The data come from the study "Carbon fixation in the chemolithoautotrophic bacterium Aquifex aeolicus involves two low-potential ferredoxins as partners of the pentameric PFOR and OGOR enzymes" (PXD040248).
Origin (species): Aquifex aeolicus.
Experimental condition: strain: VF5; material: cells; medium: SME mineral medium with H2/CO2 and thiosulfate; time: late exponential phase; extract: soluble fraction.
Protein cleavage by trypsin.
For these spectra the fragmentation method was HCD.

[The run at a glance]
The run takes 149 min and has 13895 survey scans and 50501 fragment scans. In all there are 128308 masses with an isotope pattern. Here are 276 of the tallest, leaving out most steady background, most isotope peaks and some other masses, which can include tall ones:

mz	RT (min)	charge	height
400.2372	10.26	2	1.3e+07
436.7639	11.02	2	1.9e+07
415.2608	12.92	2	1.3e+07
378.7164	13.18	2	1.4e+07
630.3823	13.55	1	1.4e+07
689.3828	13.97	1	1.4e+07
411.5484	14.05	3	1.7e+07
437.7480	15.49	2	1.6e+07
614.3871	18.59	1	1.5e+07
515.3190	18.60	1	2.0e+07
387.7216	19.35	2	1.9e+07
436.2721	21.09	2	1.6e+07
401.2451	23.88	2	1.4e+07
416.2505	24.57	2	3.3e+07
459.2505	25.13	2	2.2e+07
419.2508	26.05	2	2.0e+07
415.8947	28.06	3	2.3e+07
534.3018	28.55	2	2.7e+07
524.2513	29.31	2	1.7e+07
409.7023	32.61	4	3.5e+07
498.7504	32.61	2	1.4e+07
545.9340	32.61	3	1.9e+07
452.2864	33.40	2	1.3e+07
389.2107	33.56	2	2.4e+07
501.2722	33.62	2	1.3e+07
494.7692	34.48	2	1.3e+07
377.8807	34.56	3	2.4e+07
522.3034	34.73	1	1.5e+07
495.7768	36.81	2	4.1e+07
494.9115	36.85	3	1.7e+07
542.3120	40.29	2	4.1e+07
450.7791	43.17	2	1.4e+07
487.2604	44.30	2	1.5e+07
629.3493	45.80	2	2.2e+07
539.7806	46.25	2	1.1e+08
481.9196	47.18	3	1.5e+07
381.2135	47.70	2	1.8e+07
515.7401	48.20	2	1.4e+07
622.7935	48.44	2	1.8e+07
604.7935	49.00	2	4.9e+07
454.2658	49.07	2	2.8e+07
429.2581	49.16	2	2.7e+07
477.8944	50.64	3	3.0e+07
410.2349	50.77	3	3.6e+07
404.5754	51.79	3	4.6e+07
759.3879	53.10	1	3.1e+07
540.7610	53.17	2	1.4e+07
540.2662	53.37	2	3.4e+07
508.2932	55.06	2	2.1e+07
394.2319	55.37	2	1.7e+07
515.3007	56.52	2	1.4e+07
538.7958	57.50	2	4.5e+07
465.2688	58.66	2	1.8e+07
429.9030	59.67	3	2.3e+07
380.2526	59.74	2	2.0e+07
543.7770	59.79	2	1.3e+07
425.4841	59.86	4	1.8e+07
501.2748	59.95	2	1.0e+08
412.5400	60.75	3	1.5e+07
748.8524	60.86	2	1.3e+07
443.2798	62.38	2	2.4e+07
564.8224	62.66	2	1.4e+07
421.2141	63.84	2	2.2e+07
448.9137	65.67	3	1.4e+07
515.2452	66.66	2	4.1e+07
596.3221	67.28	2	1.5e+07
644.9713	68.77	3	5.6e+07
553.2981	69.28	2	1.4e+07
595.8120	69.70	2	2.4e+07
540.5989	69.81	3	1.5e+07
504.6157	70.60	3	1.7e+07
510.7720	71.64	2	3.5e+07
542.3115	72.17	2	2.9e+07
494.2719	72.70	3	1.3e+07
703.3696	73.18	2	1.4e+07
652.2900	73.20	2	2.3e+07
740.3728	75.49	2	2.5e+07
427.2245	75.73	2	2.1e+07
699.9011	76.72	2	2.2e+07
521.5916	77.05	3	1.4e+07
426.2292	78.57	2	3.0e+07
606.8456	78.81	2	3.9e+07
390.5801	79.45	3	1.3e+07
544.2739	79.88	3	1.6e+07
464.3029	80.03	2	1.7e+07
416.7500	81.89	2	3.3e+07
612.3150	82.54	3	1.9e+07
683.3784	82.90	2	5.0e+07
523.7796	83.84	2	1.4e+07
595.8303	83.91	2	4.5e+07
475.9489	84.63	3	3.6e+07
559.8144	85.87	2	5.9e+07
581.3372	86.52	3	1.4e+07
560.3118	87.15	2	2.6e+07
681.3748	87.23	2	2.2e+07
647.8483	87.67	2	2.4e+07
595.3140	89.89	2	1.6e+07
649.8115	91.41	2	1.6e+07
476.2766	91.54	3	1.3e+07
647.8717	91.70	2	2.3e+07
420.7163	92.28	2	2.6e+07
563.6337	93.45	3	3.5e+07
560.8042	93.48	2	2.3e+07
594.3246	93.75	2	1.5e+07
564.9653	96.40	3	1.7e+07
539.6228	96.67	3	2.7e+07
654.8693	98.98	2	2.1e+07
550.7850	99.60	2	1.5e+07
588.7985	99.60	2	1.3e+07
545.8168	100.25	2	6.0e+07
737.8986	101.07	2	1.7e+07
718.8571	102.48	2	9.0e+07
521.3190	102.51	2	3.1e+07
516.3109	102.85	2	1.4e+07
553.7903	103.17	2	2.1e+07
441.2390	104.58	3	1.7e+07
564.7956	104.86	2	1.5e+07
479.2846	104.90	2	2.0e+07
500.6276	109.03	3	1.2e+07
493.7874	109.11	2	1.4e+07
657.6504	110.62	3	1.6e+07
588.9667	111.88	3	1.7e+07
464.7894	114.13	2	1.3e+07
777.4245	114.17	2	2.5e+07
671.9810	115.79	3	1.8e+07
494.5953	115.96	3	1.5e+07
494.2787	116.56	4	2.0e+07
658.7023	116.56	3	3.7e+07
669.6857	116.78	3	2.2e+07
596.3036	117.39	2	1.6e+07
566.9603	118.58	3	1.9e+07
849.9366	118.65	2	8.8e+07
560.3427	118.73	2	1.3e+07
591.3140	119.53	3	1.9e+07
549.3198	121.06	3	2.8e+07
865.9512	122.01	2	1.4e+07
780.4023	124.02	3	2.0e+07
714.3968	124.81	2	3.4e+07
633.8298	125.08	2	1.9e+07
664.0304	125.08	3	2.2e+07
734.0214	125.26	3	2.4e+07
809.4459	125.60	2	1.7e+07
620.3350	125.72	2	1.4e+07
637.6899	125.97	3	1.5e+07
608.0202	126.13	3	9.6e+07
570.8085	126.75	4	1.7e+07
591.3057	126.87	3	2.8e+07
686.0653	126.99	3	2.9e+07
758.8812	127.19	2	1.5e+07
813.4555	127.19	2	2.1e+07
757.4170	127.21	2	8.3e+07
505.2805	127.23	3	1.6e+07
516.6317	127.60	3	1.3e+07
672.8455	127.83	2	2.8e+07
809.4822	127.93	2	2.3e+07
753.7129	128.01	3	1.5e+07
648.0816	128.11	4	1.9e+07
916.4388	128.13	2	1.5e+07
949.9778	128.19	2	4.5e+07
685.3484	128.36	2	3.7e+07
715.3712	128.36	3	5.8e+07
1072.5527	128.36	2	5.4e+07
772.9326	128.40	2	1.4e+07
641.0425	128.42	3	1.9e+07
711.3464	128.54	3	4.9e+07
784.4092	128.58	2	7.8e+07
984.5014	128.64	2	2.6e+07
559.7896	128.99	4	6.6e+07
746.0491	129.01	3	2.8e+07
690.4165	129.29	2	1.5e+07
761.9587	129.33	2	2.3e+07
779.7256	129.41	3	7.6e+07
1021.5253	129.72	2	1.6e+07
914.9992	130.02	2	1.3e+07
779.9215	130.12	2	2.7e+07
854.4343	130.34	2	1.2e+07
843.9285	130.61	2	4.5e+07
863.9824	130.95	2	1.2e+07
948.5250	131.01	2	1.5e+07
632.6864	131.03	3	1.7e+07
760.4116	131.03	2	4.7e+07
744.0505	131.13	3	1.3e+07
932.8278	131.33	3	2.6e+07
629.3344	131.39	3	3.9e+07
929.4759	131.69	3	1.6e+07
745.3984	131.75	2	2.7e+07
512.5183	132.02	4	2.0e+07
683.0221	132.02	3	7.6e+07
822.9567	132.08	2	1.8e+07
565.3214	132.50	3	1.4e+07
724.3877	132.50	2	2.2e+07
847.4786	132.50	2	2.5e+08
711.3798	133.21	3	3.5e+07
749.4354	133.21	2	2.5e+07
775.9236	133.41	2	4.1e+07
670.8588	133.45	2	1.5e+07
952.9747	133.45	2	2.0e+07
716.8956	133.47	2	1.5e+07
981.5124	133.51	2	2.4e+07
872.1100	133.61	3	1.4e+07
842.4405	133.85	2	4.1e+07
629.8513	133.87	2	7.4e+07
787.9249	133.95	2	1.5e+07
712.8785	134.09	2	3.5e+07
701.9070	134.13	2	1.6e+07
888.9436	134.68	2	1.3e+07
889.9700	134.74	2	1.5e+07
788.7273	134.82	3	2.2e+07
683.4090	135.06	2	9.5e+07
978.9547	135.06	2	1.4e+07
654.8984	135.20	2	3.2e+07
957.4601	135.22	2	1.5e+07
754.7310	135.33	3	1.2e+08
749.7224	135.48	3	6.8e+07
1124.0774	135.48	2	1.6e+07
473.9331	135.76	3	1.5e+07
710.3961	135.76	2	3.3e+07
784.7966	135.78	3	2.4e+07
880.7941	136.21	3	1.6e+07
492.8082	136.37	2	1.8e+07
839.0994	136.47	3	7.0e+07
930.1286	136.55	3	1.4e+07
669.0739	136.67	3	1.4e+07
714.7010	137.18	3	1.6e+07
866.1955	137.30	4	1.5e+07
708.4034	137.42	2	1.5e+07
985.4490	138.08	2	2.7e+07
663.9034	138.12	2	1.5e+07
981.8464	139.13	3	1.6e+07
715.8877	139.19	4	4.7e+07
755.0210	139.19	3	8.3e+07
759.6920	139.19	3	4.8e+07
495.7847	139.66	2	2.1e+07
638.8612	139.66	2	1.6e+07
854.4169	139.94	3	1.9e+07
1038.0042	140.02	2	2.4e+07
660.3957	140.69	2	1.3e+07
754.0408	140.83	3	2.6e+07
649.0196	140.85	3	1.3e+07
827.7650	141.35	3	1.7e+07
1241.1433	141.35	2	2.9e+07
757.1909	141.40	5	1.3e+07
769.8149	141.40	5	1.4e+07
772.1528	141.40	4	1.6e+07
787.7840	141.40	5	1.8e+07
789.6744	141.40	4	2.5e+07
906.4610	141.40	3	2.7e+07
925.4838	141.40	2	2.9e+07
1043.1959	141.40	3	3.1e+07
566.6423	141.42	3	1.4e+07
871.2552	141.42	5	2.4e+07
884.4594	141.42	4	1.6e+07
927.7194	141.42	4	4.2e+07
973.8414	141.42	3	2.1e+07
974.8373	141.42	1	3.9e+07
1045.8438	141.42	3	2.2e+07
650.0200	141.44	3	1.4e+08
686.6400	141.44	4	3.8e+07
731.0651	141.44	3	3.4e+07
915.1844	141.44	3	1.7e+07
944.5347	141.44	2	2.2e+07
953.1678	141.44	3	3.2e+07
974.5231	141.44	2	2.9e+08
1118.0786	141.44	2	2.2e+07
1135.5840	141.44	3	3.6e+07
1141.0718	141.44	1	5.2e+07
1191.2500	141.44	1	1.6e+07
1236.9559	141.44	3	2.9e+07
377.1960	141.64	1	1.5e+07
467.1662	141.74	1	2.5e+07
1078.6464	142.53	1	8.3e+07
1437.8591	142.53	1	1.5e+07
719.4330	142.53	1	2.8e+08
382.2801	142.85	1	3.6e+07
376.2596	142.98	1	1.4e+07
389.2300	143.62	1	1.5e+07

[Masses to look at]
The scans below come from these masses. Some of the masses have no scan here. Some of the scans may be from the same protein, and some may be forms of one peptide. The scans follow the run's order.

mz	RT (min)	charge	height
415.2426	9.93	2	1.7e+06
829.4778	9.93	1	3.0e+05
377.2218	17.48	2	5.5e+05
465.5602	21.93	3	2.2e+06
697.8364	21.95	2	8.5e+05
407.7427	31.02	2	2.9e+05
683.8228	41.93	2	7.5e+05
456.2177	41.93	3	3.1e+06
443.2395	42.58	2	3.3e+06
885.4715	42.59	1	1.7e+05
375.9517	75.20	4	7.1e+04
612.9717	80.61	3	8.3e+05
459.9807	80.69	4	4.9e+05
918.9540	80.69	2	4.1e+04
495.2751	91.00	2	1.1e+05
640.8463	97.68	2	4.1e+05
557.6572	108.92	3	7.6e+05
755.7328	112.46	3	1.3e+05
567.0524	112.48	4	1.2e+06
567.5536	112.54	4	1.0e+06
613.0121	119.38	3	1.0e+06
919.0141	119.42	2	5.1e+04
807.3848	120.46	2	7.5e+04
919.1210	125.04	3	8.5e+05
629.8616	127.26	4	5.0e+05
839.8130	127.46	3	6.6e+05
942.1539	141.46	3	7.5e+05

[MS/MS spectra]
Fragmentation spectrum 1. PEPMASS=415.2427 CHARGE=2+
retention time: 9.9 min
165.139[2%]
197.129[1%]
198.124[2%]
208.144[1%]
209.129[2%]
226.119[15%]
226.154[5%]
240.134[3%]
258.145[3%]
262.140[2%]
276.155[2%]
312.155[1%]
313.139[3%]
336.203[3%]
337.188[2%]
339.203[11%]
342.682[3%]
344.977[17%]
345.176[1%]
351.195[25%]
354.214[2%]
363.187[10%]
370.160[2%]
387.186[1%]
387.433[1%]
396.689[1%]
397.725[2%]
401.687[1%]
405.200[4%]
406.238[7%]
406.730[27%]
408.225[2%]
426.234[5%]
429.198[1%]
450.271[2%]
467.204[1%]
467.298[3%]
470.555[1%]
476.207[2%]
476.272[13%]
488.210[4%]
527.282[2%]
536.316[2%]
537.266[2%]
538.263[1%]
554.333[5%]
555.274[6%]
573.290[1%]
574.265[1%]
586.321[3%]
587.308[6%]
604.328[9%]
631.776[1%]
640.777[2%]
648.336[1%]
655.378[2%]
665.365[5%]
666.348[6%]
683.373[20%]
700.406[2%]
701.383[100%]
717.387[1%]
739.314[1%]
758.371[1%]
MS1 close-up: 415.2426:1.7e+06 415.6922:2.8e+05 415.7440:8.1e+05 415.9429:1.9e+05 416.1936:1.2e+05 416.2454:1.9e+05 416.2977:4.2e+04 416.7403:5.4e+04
Assigned peaks: 198.124 is int PQ-28; 208.144 is b2-18; 209.129 is b2-17; 226.119 is int PQ; 226.154 is b2; 258.145 is y2-18; 276.155 is y2; 336.203 is b3-18; 337.188 is b3-17; 339.203 is int PQL; 342.682 is y6-17^2+; 345.176 is y3-18; 351.195 is y6^2+; 354.214 is b3; 363.187 is y3; 406.238 is prec-18^2+; 406.730 is prec-17^2+; 426.234 is int PQLS; 450.271 is b4-17; 467.298 is b4; 476.272 is y4; 536.316 is b5-18; 554.333 is b5; 555.274 is int PQLSE; 586.321 is y5-18; 587.308 is y5-17; 604.328 is y5; 655.378 is a6; 665.365 is b6-18; 666.348 is b6-17; 683.373 is b6; 701.383 is y6
Ranking: {"KPQLSEK": "very high"}

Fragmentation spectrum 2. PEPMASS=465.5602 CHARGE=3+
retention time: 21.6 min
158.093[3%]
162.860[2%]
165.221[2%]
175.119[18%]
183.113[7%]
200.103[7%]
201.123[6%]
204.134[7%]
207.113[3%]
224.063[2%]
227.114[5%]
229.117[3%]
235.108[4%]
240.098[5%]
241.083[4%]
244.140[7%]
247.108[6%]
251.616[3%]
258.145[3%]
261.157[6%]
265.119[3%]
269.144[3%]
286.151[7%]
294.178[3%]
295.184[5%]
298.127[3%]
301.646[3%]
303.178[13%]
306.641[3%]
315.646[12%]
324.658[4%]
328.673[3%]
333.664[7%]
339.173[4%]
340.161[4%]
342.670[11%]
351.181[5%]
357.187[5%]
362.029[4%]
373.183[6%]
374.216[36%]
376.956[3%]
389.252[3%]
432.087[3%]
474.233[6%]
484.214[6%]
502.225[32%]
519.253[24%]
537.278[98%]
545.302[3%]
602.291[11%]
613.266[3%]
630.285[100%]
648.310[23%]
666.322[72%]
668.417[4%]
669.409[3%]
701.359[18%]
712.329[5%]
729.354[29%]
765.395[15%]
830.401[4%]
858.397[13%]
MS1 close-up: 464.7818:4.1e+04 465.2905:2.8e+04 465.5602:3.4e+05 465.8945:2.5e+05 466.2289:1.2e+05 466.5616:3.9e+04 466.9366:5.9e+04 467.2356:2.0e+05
Assigned peaks: 158.093 is y1-17; 175.119 is y1; 200.103 is int AQ; 201.123 is int VE-28; 207.113 is int YA-28; 227.114 is b2-17; 229.117 is int VE; 235.108 is int YA; 244.140 is b2; 251.616 is b4^2+; 269.144 is y4^2+; 286.151 is y2-17; 303.178 is y2; 306.641 is b5-18^2+; 315.646 is b5^2+; 324.658 is y5-18^2+; 333.664 is y5^2+; 357.187 is y3-17; 373.183 is b3; 374.216 is y3; 474.233 is a4; 484.214 is b4-18; 502.225 is b4; 537.278 is y4; 602.291 is a5; 630.285 is b5; 648.310 is y5-18; 666.322 is y5; 701.359 is a6; 712.329 is b6-17; 729.354 is b6; 765.395 is y6; 830.401 is a7; 858.397 is b7
Ranking: {"SREEQVEYAQR": "very high"}

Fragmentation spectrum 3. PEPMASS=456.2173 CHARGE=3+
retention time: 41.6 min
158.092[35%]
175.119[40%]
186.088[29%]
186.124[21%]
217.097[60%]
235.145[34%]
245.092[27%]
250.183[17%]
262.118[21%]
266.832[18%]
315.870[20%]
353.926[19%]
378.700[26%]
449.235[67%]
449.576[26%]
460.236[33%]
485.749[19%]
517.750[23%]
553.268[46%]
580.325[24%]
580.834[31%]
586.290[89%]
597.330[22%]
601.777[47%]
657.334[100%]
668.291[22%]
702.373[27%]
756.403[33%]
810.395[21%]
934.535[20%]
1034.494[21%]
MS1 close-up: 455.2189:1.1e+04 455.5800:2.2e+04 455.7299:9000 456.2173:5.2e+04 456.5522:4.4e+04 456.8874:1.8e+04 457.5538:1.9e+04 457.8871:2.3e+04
Assigned peaks: 158.092 is int NA-28; 186.088 is int NA; 186.124 is y2-18; 245.092 is b2-17; 262.118 is b2; 378.700 is y8^2+; 449.235 is y5; 460.236 is y9^2+; 517.750 is y10^2+; 553.268 is y11^2+; 586.290 is y6; 601.777 is y12-17^2+; 657.334 is y7; 756.403 is y8; 1034.494 is y10
Ranking: {"FNADYVAHGSTGK": "very high"}

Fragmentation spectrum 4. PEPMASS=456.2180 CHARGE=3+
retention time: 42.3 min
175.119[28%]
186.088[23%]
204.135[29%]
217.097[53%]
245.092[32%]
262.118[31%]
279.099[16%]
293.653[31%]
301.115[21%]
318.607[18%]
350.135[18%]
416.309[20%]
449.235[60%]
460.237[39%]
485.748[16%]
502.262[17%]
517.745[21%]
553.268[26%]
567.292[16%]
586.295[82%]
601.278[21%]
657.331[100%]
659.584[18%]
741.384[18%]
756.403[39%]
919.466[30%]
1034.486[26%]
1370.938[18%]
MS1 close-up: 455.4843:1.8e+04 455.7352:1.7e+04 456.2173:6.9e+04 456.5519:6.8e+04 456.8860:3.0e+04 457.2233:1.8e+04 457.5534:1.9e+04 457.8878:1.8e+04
The same precursor as scan 3. Shared peaks include scan 3's y5, y6, y7, y8, y9^2+, y10, y10^2+ and y11^2+.
Assigned peaks: 186.088 is int NA; 204.135 is y2; 245.092 is b2-17; 262.118 is b2; 279.099 is int DY; 293.653 is y6^2+; 301.115 is int NAD; 350.135 is int ADY; 449.235 is y5; 460.237 is y9^2+; 517.745 is y10^2+; 553.268 is y11^2+; 586.295 is y6; 601.278 is y12-18^2+; 657.331 is y7; 756.403 is y8; 919.466 is y9; 1034.486 is y10
Ranking: {"FNADYVAHGSTGK": "very high"}

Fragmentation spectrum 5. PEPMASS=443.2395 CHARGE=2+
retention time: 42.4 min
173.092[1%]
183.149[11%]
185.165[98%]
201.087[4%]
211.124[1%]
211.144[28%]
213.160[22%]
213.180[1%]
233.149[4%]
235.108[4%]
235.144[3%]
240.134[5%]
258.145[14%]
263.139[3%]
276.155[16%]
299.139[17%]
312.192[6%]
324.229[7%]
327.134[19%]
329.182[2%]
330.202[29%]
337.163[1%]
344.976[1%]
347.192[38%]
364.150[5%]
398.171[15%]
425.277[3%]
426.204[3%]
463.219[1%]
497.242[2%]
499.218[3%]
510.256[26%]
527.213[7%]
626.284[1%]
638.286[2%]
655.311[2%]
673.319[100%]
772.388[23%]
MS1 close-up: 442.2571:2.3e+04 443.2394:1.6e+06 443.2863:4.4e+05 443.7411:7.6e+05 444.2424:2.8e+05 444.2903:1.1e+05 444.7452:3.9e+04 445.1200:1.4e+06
Assigned peaks: 173.092 is int AE-28; 185.165 is a2; 201.087 is int AE; 213.160 is b2; 235.108 is int YA; 235.144 is int VY-28; 258.145 is y2-18; 263.139 is int VY; 276.155 is y2; 299.139 is int YY-28; 327.134 is int YY; 329.182 is y3-18; 337.163 is y5^2+; 347.192 is y3; 364.150 is int YAE; 398.171 is int YYA; 426.204 is int VYY; 497.242 is int VYYA; 510.256 is y4; 527.213 is int YYAE; 655.311 is y5-18; 673.319 is y5; 772.388 is y6
Ranking: {"LVYYAEK": "very high"}

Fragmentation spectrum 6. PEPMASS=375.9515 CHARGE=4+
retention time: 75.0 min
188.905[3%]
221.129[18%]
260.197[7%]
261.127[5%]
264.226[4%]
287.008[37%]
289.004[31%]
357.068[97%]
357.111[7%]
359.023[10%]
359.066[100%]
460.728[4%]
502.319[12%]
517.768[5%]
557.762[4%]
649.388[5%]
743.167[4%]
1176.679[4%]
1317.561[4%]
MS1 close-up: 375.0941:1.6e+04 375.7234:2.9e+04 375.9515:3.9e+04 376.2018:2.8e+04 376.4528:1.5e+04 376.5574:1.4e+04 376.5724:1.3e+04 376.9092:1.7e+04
Assigned peaks: no ion series assigned
Ranking: unknown

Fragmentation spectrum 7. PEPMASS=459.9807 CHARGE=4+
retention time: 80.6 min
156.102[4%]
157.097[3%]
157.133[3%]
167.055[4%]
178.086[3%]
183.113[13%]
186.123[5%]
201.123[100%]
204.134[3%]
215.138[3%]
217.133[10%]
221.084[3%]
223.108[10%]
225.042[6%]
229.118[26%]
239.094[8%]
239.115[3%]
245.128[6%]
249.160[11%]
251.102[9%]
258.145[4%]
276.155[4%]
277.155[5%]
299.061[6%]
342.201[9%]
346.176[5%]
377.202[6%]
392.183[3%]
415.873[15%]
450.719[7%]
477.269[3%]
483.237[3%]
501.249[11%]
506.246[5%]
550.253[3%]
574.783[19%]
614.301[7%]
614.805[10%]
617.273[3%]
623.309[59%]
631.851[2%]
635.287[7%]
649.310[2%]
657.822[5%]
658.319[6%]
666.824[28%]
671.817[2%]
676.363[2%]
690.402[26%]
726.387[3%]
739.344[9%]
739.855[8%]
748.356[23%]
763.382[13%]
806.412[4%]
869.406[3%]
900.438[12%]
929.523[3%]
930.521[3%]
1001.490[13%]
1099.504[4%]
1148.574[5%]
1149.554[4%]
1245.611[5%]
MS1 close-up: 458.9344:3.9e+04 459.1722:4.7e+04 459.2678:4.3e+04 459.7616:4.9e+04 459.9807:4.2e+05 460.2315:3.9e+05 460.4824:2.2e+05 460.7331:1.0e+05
Assigned peaks: 201.123 is a2; 217.133 is int PF-28; 223.108 is int YS-28; 229.118 is b2; 239.115 is int TH; 245.128 is int PF; 249.160 is int IY-28; 251.102 is int YS; 258.145 is y2-18; 276.155 is y2; 277.155 is int IY; 342.201 is b3; 346.176 is int PFT; 377.202 is y3; 392.183 is int DIY; 415.873 is y10^3+; 483.237 is int PFTH; 501.249 is y8^2+; 506.246 is y4; 574.783 is y9^2+; 614.301 is y10-18^2+; 614.805 is y10-18^2+ isotope; 617.273 is y5-18; 623.309 is y10^2+; 635.287 is y5; 657.822 is b11-17^2+; 658.319 is b11-17^2+ isotope; 666.824 is y11^2+; 739.344 is y12-18^2+; 748.356 is y12^2+; 763.382 is y6; 900.438 is y7; 1001.490 is y8; 1245.611 is y10
Ranking: {"LDIYSPFTHKEETEK": "very high"}

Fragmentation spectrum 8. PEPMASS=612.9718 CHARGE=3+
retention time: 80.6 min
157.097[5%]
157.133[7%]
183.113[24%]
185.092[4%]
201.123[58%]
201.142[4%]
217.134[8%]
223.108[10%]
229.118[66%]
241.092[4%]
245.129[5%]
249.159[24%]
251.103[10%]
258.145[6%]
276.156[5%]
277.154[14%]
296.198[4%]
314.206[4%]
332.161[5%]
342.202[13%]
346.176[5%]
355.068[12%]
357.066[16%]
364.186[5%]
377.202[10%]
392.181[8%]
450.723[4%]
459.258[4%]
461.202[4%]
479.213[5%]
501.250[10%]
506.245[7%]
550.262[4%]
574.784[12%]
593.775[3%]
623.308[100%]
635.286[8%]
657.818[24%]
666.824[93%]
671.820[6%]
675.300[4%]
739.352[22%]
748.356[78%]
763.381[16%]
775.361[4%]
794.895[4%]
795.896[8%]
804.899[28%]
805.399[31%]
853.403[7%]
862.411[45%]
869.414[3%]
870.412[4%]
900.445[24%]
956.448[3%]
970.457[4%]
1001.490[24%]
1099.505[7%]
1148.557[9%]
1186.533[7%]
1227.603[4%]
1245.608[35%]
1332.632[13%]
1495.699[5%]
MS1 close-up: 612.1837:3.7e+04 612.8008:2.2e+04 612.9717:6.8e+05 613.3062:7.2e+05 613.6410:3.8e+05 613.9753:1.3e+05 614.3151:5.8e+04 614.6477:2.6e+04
Same neutral mass as scan 7, in a different charge state and at about the same time. The peaks in common include scan 7's y7, y8, y8^2+, y9^2+, y10, y10^2+, y11^2+ and y12^2+.
Assigned peaks: 157.097 is int SP-28; 185.092 is int SP; 201.123 is a2; 217.134 is int PF-28; 223.108 is int YS-28; 229.118 is b2; 245.129 is int PF; 249.159 is int IY-28; 251.103 is int YS; 258.145 is y2-18; 276.156 is y2; 277.154 is int IY; 314.206 is a3; 332.161 is int SPF; 342.202 is b3; 346.176 is int PFT; 364.186 is int IYS; 377.202 is y3; 392.181 is int DIY; 450.723 is y7^2+; 479.213 is int DIYS; 501.250 is y8^2+; 506.245 is y4; 574.784 is y9^2+; 623.308 is y10^2+; 635.286 is y5; 657.818 is b11-17^2+; 666.824 is y11^2+; 739.352 is y12-18^2+; 748.356 is y12^2+; 763.381 is y6; 795.896 is y13-18^2+; 804.899 is y13^2+; 805.399 is y13^2+ isotope; 853.403 is y14-18^2+; 862.411 is y14^2+; 900.445 is y7; 1001.490 is y8; 1148.557 is y9; 1227.603 is y10-18; 1245.608 is y10; 1332.632 is y11; 1495.699 is y12
Ranking: {"LDIYSPFTHKEETEK": "very high"}

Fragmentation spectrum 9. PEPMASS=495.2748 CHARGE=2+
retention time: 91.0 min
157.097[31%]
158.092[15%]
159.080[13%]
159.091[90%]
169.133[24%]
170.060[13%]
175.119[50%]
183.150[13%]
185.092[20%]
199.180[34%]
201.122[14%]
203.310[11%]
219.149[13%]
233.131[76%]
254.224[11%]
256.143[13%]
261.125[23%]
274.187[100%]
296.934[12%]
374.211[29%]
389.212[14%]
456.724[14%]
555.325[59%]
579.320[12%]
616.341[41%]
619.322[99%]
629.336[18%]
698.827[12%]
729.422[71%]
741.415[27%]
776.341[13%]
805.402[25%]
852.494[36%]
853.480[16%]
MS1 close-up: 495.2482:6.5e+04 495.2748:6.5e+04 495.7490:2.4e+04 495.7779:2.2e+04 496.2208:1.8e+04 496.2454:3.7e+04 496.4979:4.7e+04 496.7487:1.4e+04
Assigned peaks: 158.092 is y1-17; 175.119 is y1; 233.131 is a2; 261.125 is b2; 274.187 is y2; 374.211 is b3; 389.212 is y3; 616.341 is y5; 729.422 is y6
Ranking: {"M[+15.9949]LLNLDVR": "very high"}

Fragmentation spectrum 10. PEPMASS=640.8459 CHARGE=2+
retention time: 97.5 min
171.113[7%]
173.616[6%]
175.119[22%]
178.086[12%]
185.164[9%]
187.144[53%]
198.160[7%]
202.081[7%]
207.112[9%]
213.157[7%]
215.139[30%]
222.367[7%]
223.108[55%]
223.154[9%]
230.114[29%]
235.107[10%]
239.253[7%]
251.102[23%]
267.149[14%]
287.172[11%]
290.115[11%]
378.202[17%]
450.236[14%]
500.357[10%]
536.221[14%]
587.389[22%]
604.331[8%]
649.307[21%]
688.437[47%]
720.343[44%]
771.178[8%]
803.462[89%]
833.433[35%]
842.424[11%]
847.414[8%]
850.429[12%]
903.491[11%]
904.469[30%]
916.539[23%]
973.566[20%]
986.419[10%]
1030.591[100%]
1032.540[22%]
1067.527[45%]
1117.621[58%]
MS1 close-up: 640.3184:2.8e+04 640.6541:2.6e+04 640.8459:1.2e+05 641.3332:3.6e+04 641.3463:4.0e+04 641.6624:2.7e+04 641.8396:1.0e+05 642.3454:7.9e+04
Assigned peaks: 171.113 is int GL; 175.119 is y1; 202.081 is int SGG; 223.108 is a2; 251.102 is b2; 290.115 is b3-18; 500.357 is y4; 587.389 is y5; 688.437 is y6; 803.462 is y7; 916.539 is y8; 973.566 is y9; 1030.591 is y10; 1117.621 is y11
Ranking: {"YSGGLDTSIIVR": "very high"}

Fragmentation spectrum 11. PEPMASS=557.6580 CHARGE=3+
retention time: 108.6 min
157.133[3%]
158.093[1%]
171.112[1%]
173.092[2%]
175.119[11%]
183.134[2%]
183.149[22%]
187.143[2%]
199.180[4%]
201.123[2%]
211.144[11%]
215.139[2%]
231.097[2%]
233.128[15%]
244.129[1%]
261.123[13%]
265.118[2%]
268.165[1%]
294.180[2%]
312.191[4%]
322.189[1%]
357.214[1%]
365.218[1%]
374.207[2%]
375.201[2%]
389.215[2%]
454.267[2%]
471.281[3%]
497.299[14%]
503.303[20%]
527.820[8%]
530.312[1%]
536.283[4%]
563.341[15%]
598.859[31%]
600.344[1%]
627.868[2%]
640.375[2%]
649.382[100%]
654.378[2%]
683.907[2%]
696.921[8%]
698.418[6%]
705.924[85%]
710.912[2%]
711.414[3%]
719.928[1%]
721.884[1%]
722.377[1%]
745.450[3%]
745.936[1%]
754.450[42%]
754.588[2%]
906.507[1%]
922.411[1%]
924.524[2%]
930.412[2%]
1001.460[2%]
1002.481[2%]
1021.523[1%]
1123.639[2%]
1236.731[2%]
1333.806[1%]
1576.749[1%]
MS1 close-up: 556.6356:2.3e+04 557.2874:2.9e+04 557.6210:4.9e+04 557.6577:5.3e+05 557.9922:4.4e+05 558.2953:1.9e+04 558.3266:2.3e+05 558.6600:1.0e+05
Assigned peaks: 158.093 is y1-17; 173.092 is int TA; 175.119 is y1; 183.149 is int PL-28; 187.143 is int LT-28; 201.123 is int LS; 211.144 is int PL; 215.139 is int LT; 233.128 is a2; 244.129 is int TAA; 261.123 is b2; 294.180 is int PLT-18; 312.191 is int PLT; 357.214 is int LTAA; 374.207 is b3; 375.201 is y3; 454.267 is int PLTAA; 471.281 is y8^2+; 503.303 is y14^3+; 527.820 is y9^2+; 563.341 is y10^2+; 598.859 is y11^2+; 640.375 is b12-17^2+; 649.382 is y12^2+; 696.921 is y13-18^2+; 698.418 is y6; 705.924 is y13^2+; 745.450 is y14-18^2+; 745.936 is y14-17^2+; 754.450 is y14^2+; 924.524 is y8-17
Ranking: {"YPLTAALSRPLIAER": "very high"}

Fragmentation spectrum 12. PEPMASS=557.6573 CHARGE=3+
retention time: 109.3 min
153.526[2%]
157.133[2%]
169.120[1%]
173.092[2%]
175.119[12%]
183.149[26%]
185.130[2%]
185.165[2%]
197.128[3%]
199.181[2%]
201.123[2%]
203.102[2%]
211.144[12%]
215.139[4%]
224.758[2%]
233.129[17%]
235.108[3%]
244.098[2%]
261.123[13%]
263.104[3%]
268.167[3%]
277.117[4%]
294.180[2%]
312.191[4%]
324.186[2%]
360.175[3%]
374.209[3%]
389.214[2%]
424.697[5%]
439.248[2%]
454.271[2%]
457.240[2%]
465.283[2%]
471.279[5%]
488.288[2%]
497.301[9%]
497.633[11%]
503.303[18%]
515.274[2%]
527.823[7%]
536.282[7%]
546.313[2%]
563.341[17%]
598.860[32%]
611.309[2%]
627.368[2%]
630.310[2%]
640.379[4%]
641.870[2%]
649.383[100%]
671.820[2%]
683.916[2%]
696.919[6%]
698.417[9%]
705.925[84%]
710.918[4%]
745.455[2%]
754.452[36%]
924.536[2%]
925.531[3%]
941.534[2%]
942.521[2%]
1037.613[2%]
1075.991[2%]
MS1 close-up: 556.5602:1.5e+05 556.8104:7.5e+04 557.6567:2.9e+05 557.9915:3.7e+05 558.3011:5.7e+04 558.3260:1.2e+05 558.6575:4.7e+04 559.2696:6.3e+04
The same precursor as scan 11. Shared peaks include that scan's y8^2+, y9^2+, y10^2+, y11^2+, y12^2+, y13^2+, y14^2+ and y14^3+.
Assigned peaks: 157.133 is int AL-28; 173.092 is int TA; 175.119 is y1; 183.149 is int PL-28; 185.130 is int AL; 197.128 is int LT-18; 201.123 is int LS; 211.144 is int PL; 215.139 is int LT; 233.129 is a2; 261.123 is b2; 294.180 is int PLT-18; 312.191 is int PLT; 374.209 is b3; 457.240 is b4-18; 471.279 is y8^2+; 488.288 is y4; 503.303 is y14^3+; 527.823 is y9^2+; 563.341 is y10^2+; 598.860 is y11^2+; 640.379 is b12-17^2+; 649.383 is y12^2+; 696.919 is y13-18^2+; 698.417 is y6; 705.925 is y13^2+; 754.452 is y14^2+; 924.536 is y8-17; 925.531 is y8-17 isotope; 1037.613 is y9-17
Ranking: {"YPLTAALSRPLIAER": "very high"}

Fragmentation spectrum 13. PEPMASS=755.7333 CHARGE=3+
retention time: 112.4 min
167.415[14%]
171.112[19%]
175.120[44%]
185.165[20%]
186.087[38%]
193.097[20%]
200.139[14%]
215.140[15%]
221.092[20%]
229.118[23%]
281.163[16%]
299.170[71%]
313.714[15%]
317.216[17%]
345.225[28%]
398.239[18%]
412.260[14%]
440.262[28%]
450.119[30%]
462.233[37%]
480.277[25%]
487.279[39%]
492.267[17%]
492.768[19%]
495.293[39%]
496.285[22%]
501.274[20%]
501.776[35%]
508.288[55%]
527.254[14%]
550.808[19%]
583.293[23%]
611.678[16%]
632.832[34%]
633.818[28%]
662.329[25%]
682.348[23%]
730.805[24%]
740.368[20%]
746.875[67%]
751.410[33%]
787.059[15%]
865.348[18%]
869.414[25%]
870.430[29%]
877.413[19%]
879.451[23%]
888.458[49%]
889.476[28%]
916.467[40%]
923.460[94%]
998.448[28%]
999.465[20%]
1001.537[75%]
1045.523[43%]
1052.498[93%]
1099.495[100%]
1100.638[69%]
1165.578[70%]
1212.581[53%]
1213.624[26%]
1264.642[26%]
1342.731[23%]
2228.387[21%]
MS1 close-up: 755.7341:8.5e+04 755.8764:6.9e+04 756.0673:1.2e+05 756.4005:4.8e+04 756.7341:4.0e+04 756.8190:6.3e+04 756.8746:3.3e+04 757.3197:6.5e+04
Assigned peaks: 171.112 is int GI; 175.120 is y1; 193.097 is a2; 215.140 is int TI; 221.092 is b2; 345.225 is y3; 462.233 is y8^2+; 492.267 is b9-18^2+; 492.768 is b9-17^2+; 501.274 is b9^2+; 508.288 is y4; 550.808 is b10^2+; 583.293 is y10^2+; 632.832 is y11^2+; 751.410 is y6; 879.451 is b16^2+; 888.458 is b8; 923.460 is y8; 1001.537 is b9; 1052.498 is y9; 1165.578 is y10; 1264.642 is y11; 1342.731 is b12
Ranking: {"YGVDRVPTIVIEGDKDYGIR": "very high"}
Probable co-eluting peptide: QGIITEEMEYVAK [z=2] - 186.087 is b2; 299.170 is b3; 317.216 is y3; 740.368 is y6; 998.448 is y8; 1099.495 is y9; 1212.581 is y10

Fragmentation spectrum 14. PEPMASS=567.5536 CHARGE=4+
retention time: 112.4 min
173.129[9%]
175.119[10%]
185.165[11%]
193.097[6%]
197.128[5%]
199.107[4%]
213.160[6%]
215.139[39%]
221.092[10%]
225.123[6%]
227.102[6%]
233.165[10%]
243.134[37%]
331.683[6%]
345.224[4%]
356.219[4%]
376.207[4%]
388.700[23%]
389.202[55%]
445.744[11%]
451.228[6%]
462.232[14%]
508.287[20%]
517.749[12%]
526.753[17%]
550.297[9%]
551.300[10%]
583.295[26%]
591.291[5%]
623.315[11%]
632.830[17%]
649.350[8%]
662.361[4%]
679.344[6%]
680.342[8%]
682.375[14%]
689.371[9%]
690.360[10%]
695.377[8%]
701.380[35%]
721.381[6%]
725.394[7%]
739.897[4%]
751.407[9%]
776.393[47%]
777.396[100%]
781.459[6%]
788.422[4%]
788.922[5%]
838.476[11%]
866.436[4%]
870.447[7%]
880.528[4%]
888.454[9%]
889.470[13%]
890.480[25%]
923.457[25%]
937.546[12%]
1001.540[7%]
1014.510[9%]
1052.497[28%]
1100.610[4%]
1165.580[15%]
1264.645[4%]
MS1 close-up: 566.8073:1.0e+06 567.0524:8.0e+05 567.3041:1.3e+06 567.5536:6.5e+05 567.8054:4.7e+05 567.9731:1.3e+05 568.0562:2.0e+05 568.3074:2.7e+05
Assigned peaks: 175.119 is y1; 185.165 is int IV-28; 193.097 is a2; 197.128 is int VP; 199.107 is int PT; 213.160 is int IV; 215.139 is int TI; 221.092 is b2; 225.123 is int IE-18; 243.134 is int IE; 345.224 is y3; 376.207 is y6^2+; 389.202 is y10^3+; 462.232 is y8^2+; 508.287 is y4; 517.749 is y9-18^2+; 526.753 is y9^2+; 583.295 is y10^2+; 591.291 is b5; 623.315 is y5; 632.830 is y11^2+; 649.350 is y17^3+; 662.361 is a6; 682.375 is y18^3+; 689.371 is y12^2+; 690.360 is b6; 701.380 is y19^3+; 739.897 is y13^2+; 751.407 is y6; 788.422 is y14^2+; 788.922 is y14^2+ isotope; 866.436 is y7; 870.447 is b8-18; 888.454 is b8; 923.457 is y8; 1001.540 is b9; 1052.497 is y9; 1100.610 is b10; 1165.580 is y10; 1264.645 is y11
Ranking: {"YGVDRVPTIVIEGDKDYGIR picked at isotope +2": "very high"}

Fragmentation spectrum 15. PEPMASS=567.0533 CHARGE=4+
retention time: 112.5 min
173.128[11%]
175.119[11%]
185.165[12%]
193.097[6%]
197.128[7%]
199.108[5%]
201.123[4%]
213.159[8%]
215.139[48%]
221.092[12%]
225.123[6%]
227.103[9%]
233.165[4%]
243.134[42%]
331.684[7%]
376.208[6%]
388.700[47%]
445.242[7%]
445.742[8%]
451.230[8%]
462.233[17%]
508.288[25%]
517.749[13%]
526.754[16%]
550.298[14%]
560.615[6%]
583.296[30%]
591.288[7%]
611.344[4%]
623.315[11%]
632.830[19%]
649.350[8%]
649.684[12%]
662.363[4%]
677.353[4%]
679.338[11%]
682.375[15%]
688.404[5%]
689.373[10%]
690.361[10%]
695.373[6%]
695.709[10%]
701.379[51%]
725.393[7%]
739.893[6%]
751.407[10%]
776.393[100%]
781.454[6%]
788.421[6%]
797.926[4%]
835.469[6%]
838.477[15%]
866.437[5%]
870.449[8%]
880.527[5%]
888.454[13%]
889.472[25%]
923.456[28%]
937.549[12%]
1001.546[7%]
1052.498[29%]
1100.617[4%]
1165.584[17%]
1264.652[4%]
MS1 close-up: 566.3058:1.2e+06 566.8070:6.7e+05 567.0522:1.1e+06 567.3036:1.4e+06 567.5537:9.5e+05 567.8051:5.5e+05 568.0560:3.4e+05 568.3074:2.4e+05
The same neutral mass as scan 13, in a different charge state and at about the same time. The peaks in common include scan 13's y6, y8, y8^2+, y9, y10, y10^2+, y11 and y11^2+.
Assigned peaks: 175.119 is y1; 185.165 is int IV-28; 193.097 is a2; 197.128 is int VP; 199.108 is int PT; 213.159 is int IV; 215.139 is int TI; 221.092 is b2; 376.208 is y6^2+; 462.233 is y8^2+; 508.288 is y4; 517.749 is y9-18^2+; 526.754 is y9^2+; 583.296 is y10^2+; 591.288 is b5; 623.315 is y5; 632.830 is y11^2+; 649.350 is y17^3+; 649.684 is y17^3+ isotope; 662.363 is a6; 682.375 is y18^3+; 689.373 is y12^2+; 690.361 is b6; 701.379 is y19^3+; 739.893 is y13^2+; 751.407 is y6; 788.421 is y14^2+; 866.437 is y7; 870.449 is b8-18; 888.454 is b8; 923.456 is y8; 1001.546 is b9; 1052.498 is y9; 1100.617 is b10; 1165.584 is y10; 1264.652 is y11
Ranking: {"YGVDRVPTIVIEGDKDYGIR": "very high"}
Probable co-eluting peptide: EILPEVFER [z=2] - 243.134 is b2; 451.230 is y3; 550.298 is y4; 679.338 is y5; 776.393 is y6; 889.472 is y7

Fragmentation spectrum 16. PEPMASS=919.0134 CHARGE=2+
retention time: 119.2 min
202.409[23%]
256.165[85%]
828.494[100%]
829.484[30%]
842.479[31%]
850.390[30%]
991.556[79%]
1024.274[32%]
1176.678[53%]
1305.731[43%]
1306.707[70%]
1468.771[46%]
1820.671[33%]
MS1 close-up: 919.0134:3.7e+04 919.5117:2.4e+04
Assigned peaks: 256.165 is b3; 828.494 is y8; 991.556 is y9; 1176.678 is y11; 1305.731 is y12; 1468.771 is y13
Ranking: {"ALALYEGKYPLTAALSR": "high"}

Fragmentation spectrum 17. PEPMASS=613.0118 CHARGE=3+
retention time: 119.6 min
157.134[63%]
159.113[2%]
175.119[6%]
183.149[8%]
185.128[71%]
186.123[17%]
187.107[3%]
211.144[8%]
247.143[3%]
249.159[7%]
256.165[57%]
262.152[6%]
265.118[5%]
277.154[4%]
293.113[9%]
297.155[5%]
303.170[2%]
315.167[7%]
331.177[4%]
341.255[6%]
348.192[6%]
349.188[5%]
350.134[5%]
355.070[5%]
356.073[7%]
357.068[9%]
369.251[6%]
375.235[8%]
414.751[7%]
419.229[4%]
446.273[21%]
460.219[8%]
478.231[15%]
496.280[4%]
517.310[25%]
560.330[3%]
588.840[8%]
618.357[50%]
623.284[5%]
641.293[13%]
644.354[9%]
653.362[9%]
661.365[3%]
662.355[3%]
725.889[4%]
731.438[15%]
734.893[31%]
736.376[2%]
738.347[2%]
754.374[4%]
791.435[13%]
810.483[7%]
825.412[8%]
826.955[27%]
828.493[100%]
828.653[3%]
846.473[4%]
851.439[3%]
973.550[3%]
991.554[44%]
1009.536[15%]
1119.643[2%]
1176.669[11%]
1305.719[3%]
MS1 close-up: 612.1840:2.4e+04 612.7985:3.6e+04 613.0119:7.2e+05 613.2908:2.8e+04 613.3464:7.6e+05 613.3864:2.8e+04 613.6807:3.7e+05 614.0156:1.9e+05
The same neutral mass as scan 16, at another charge and at about the same time. Recurring here: that scan's b3, y8, y9, y11 and y12.
Assigned peaks: 157.134 is a2; 175.119 is y1; 183.149 is int PL-28; 185.128 is b2; 186.123 is int GK; 211.144 is int PL; 249.159 is int LY-28; 256.165 is b3; 262.152 is y2; 265.118 is int YE-28; 277.154 is int LY; 293.113 is int YE; 297.155 is int EGK-18; 315.167 is int EGK; 341.255 is a4; 348.192 is int ALY; 349.188 is int GKY; 350.134 is int YEG; 369.251 is b4; 375.235 is y3; 414.751 is y8^2+; 446.273 is y4; 478.231 is int YEGK; 496.280 is y9^2+; 517.310 is y5; 560.330 is y10^2+; 588.840 is y11^2+; 618.357 is y6; 644.354 is y12-18^2+; 653.362 is y12^2+; 725.889 is y13-18^2+; 731.438 is y7; 734.893 is y13^2+; 791.435 is y14^2+; 810.483 is y8-18; 826.955 is y15^2+; 828.493 is y8; 846.473 is b8; 973.550 is y9-18; 991.554 is y9; 1009.536 is b9; 1119.643 is y10; 1176.669 is y11; 1305.719 is y12
Ranking: {"ALALYEGKYPLTAALSR": "very high"}

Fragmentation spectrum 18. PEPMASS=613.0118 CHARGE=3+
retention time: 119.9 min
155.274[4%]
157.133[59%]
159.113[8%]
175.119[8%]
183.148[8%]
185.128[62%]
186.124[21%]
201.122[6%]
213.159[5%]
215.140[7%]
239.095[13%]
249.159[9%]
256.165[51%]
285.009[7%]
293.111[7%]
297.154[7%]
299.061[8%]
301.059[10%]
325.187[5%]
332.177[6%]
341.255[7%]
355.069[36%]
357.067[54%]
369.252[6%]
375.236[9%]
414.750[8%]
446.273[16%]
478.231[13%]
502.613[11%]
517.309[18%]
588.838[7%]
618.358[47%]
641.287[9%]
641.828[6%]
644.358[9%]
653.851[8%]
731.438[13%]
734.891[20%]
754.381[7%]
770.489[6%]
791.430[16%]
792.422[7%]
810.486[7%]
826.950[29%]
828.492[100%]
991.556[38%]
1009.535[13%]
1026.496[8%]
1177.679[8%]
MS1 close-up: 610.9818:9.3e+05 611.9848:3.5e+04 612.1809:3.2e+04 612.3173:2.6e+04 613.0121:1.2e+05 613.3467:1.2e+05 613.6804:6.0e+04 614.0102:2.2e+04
Same precursor as scan 17 and at about the same time. Recurring here: scan 17's y7, y8, y8^2+, y9, y11^2+, y13^2+, y14^2+ and y15^2+.
Assigned peaks: 157.133 is a2; 175.119 is y1; 185.128 is b2; 186.124 is int GK; 201.122 is int LS; 215.140 is int LT; 256.165 is b3; 293.111 is int YE; 341.255 is a4; 369.252 is b4; 375.236 is y3; 414.750 is y8^2+; 446.273 is y4; 478.231 is int YEGK; 517.309 is y5; 588.838 is y11^2+; 618.358 is y6; 644.358 is y12-18^2+; 731.438 is y7; 734.891 is y13^2+; 791.430 is y14^2+; 810.486 is y8-18; 826.950 is y15^2+; 828.492 is y8; 991.556 is y9; 1009.535 is b9
Ranking: {"ALALYEGKYPLTAALSR": "very high"}

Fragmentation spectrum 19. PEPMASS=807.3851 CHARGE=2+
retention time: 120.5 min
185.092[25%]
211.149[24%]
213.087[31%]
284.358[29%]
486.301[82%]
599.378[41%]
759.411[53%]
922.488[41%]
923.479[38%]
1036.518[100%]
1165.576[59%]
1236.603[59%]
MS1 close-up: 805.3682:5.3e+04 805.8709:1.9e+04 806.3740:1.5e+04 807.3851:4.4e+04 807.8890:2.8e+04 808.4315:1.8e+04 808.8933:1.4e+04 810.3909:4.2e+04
Assigned peaks: 213.087 is b2-18; 486.301 is y4; 599.378 is y5; 759.411 is y6; 922.488 is y7; 1036.518 is y8; 1165.576 is y9; 1236.603 is y10
Ranking: {"ETFAENYC[+57.0215]LPTLR": "very high"}

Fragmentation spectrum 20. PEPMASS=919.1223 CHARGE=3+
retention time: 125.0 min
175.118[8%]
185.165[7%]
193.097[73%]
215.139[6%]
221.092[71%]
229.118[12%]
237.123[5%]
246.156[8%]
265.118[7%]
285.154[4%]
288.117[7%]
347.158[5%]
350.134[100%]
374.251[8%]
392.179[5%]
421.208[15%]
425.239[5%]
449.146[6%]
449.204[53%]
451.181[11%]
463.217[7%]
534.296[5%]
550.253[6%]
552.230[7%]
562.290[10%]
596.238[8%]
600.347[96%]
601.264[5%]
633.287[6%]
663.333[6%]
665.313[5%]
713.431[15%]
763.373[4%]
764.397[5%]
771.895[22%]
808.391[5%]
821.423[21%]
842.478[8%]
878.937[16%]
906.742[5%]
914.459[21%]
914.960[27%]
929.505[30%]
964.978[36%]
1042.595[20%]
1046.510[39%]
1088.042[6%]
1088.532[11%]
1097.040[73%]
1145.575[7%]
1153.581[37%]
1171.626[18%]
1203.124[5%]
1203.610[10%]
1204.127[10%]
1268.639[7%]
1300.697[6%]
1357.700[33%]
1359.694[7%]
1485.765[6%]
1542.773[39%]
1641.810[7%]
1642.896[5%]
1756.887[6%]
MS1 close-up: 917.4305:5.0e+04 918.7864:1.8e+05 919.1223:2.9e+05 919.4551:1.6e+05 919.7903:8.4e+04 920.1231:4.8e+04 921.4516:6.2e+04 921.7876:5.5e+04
Assigned peaks: 175.118 is y1; 193.097 is a2; 215.139 is int IT; 221.092 is b2; 229.118 is int EV; 237.123 is int TY-28; 246.156 is y2; 265.118 is int TY; 285.154 is int VGQ; 288.117 is int TAD; 350.134 is b3; 374.251 is y3; 392.179 is int YEV; 421.208 is a4; 449.204 is b4; 451.181 is int YTAD; 534.296 is a5; 562.290 is b5; 600.347 is y5; 663.333 is b6; 713.431 is y6; 763.373 is y14-17^2+; 771.895 is y14^2+; 808.391 is b7-18; 821.423 is y15^2+; 842.478 is y7; 878.937 is y16^2+; 914.459 is y17^2+; 914.960 is y17^2+ isotope; 929.505 is y8; 964.978 is y18^2+; 1042.595 is y9; 1046.510 is y19^2+; 1088.042 is y20-18^2+; 1088.532 is y20-17^2+; 1097.040 is y20^2+; 1153.581 is y21^2+; 1171.626 is y10; 1203.124 is y22^2+; 1300.697 is y11; 1357.700 is y12; 1485.765 is y13; 1542.773 is y14; 1756.887 is y16
Ranking: {"GYEVITYTADVGQGEELSEIPEKAR picked at isotope +1": "very high"}

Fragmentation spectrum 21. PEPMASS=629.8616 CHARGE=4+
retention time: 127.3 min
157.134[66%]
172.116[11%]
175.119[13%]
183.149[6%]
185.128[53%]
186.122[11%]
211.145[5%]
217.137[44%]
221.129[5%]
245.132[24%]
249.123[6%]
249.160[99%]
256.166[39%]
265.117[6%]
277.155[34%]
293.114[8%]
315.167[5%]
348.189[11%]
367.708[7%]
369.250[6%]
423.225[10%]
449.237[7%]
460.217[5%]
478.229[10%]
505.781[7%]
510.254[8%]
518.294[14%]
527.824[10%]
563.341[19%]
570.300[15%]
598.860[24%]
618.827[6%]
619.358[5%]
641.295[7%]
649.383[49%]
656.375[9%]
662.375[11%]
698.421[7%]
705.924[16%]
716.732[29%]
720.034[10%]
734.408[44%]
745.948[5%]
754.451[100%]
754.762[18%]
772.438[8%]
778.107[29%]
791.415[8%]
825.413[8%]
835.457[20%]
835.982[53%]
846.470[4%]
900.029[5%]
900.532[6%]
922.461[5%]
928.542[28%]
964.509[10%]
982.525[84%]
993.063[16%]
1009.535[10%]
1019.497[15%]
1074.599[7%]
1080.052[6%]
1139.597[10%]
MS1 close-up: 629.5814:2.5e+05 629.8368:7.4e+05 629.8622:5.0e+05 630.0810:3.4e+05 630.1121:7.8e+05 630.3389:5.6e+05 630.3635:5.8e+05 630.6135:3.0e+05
Relative to scan 17, this peptide measures about 679.40 Da heavier. Shared peaks include scan 17's b2, b3, b4, b8, b9 and y1. Shifted by that mass, divided by the ion's charge: that scan's y8^2+ to 754.451 (y14^2+ here), y9^2+ to 835.982 (y15^2+ here), y10^2+ to 900.029 (y16^2+ here), y11^2+ to 928.542 (y17^2+ here), y12^2+ to 993.063 (y18^2+ here).
Assigned peaks: 157.134 is a2; 175.119 is y1; 183.149 is int PL-28; 185.128 is b2; 186.122 is int GK; 211.145 is int PL; 256.166 is b3; 265.117 is int YE-28; 293.114 is int YE; 315.167 is int EGK; 348.189 is int ALY; 369.250 is b4; 478.229 is int YEGK; 527.824 is y9^2+; 563.341 is y10^2+; 598.860 is y11^2+; 619.358 is y17^3+; 649.383 is y12^2+; 662.375 is y18^3+; 698.421 is y6; 705.924 is y13^2+; 716.732 is y19^3+; 754.451 is y14^2+; 778.107 is y21^3+; 835.982 is y15^2+; 846.470 is b8; 900.029 is y16^2+; 900.532 is y16^2+ isotope; 928.542 is y17^2+; 993.063 is y18^2+; 1009.535 is b9; 1074.599 is y19^2+
Ranking: {"ALALYEGKYPLTAALSRPLIAER": "very high"}
Probable co-eluting peptide: YIFTPTIFEK [z=2] - 277.155 is b2; 423.225 is y3; 734.408 is y6; 835.457 is y7; 982.525 is y8

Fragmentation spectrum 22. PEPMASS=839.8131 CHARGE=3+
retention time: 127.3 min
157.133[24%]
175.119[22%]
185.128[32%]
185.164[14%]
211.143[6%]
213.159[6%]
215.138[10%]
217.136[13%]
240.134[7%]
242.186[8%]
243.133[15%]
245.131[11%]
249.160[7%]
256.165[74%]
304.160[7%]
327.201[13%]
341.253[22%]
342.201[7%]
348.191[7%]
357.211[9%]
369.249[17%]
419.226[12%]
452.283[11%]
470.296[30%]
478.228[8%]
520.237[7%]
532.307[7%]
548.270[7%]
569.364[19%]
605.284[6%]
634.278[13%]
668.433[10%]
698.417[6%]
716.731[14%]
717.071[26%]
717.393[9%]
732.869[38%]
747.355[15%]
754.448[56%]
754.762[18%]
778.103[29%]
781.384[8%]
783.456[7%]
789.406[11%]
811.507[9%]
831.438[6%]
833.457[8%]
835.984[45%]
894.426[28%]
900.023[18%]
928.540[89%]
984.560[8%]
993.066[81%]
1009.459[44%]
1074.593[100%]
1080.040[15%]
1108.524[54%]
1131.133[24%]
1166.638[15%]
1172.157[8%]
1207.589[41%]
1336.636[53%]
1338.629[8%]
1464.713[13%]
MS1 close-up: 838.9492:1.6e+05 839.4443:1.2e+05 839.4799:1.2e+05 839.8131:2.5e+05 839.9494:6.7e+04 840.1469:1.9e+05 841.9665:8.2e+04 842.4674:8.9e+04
Assigned peaks: 157.133 is a2; 175.119 is y1; 185.128 is b2; 211.143 is int PL; 215.138 is int LT; 256.165 is b3; 304.160 is y2; 341.253 is a4; 348.191 is int ALY; 357.211 is int LTAA; 369.249 is b4; 478.228 is int YEGK; 532.307 is b5; 698.417 is y6; 754.448 is y14^2+; 778.103 is y21^3+; 835.984 is y15^2+; 900.023 is y16^2+; 928.540 is y17^2+; 984.560 is y18-17^2+; 993.066 is y18^2+; 1074.593 is y19^2+; 1131.133 is y20^2+; 1166.638 is y21^2+
Ranking: {"ALALYEGKYPLTAALSRPLIAER picked at isotope +1": "very high"}

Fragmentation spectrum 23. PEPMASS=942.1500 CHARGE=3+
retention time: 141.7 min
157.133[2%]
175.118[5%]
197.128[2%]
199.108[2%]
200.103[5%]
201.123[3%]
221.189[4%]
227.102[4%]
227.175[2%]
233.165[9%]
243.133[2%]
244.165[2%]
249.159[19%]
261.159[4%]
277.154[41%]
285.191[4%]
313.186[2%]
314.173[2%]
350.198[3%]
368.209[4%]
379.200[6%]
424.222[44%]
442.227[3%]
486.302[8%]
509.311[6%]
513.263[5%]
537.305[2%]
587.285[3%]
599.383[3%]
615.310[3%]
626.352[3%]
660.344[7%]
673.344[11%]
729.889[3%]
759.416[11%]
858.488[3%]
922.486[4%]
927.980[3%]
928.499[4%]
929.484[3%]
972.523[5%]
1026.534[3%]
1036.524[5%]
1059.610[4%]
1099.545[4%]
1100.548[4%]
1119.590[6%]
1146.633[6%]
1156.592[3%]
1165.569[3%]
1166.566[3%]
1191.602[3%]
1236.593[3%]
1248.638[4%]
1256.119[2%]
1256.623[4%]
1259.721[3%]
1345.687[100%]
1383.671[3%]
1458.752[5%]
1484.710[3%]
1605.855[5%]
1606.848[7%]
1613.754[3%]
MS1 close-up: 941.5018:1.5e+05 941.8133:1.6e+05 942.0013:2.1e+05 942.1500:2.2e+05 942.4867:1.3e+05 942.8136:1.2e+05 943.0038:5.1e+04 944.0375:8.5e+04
Assigned peaks: 175.118 is y1; 200.103 is b3; 285.191 is a4; 313.186 is b4; 314.173 is int AIE; 424.222 is b5-18; 442.227 is b5; 486.302 is y4; 513.263 is b6; 599.383 is y5; 626.352 is b7; 759.416 is y6; 922.486 is y7; 927.980 is y15^2+; 1036.524 is y8; 1099.545 is y18^2+; 1165.569 is y9; 1166.566 is y9 isotope; 1191.602 is y20^2+; 1236.593 is y10; 1256.119 is y21^2+; 1256.623 is y21^2+ isotope; 1383.671 is y11; 1484.710 is y12; 1613.754 is y13
Ranking: {"AGAIEAIVEDLKETFAENYC[+57.0215]LPTLR picked at isotope +1": "very high"}

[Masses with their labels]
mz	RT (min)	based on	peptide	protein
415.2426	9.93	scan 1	KPQLSEK	gua
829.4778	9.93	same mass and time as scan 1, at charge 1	KPQLSEK	gua
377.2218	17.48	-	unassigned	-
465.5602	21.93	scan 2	SREEQVEYAQR	argG
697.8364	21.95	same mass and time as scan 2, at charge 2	SREEQVEYAQR	argG
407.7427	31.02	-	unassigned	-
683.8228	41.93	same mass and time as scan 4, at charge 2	FNADYVAHGSTGK	argG
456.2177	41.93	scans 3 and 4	FNADYVAHGSTGK	argG
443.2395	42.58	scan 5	LVYYAEK	argG
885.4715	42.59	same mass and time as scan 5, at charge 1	LVYYAEK	argG
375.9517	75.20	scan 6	unassigned	-
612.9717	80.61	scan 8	LDIYSPFTHKEETEK	gua
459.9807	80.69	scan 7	LDIYSPFTHKEETEK	gua
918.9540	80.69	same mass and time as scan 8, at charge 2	LDIYSPFTHKEETEK	gua
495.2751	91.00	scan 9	M[+15.9949]LLNLDVR	gua
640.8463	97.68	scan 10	YSGGLDTSIIVR	argG
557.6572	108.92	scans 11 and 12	YPLTAALSRPLIAER	argG
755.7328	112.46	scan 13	YGVDRVPTIVIEGDKDYGIR	gua
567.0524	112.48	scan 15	YGVDRVPTIVIEGDKDYGIR	gua
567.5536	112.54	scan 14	YGVDRVPTIVIEGDKDYGIR picked at isotope +2	gua
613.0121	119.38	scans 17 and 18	ALALYEGKYPLTAALSR	argG
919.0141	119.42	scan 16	ALALYEGKYPLTAALSR	argG
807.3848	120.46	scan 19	ETFAENYC[+57.0215]LPTLR	argG
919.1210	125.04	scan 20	GYEVITYTADVGQGEELSEIPEKAR picked at isotope +1	argG
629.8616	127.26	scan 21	ALALYEGKYPLTAALSRPLIAER	argG
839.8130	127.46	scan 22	ALALYEGKYPLTAALSRPLIAER picked at isotope +1	argG
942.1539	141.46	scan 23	AGAIEAIVEDLKETFAENYC[+57.0215]LPTLR picked at isotope +1	argG

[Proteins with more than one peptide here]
- Scans 1, 7, 8, 9, 13, 14 and 15: 4 peptides of Glutaredoxin-like protein (gua, O66753). These scans cover residues 1-8, 62-96 and 120-126 of its 229 residues.
- Scans 2, 3, 4, 5, 10, 11, 12, 16, 17, 18, 19, 20, 21, 22 and 23: 10 peptides of Argininosuccinate synthase (argG, O67213). These scans cover residues 10-21, 27-51, 53-120 and 151-161 of its 401 residues.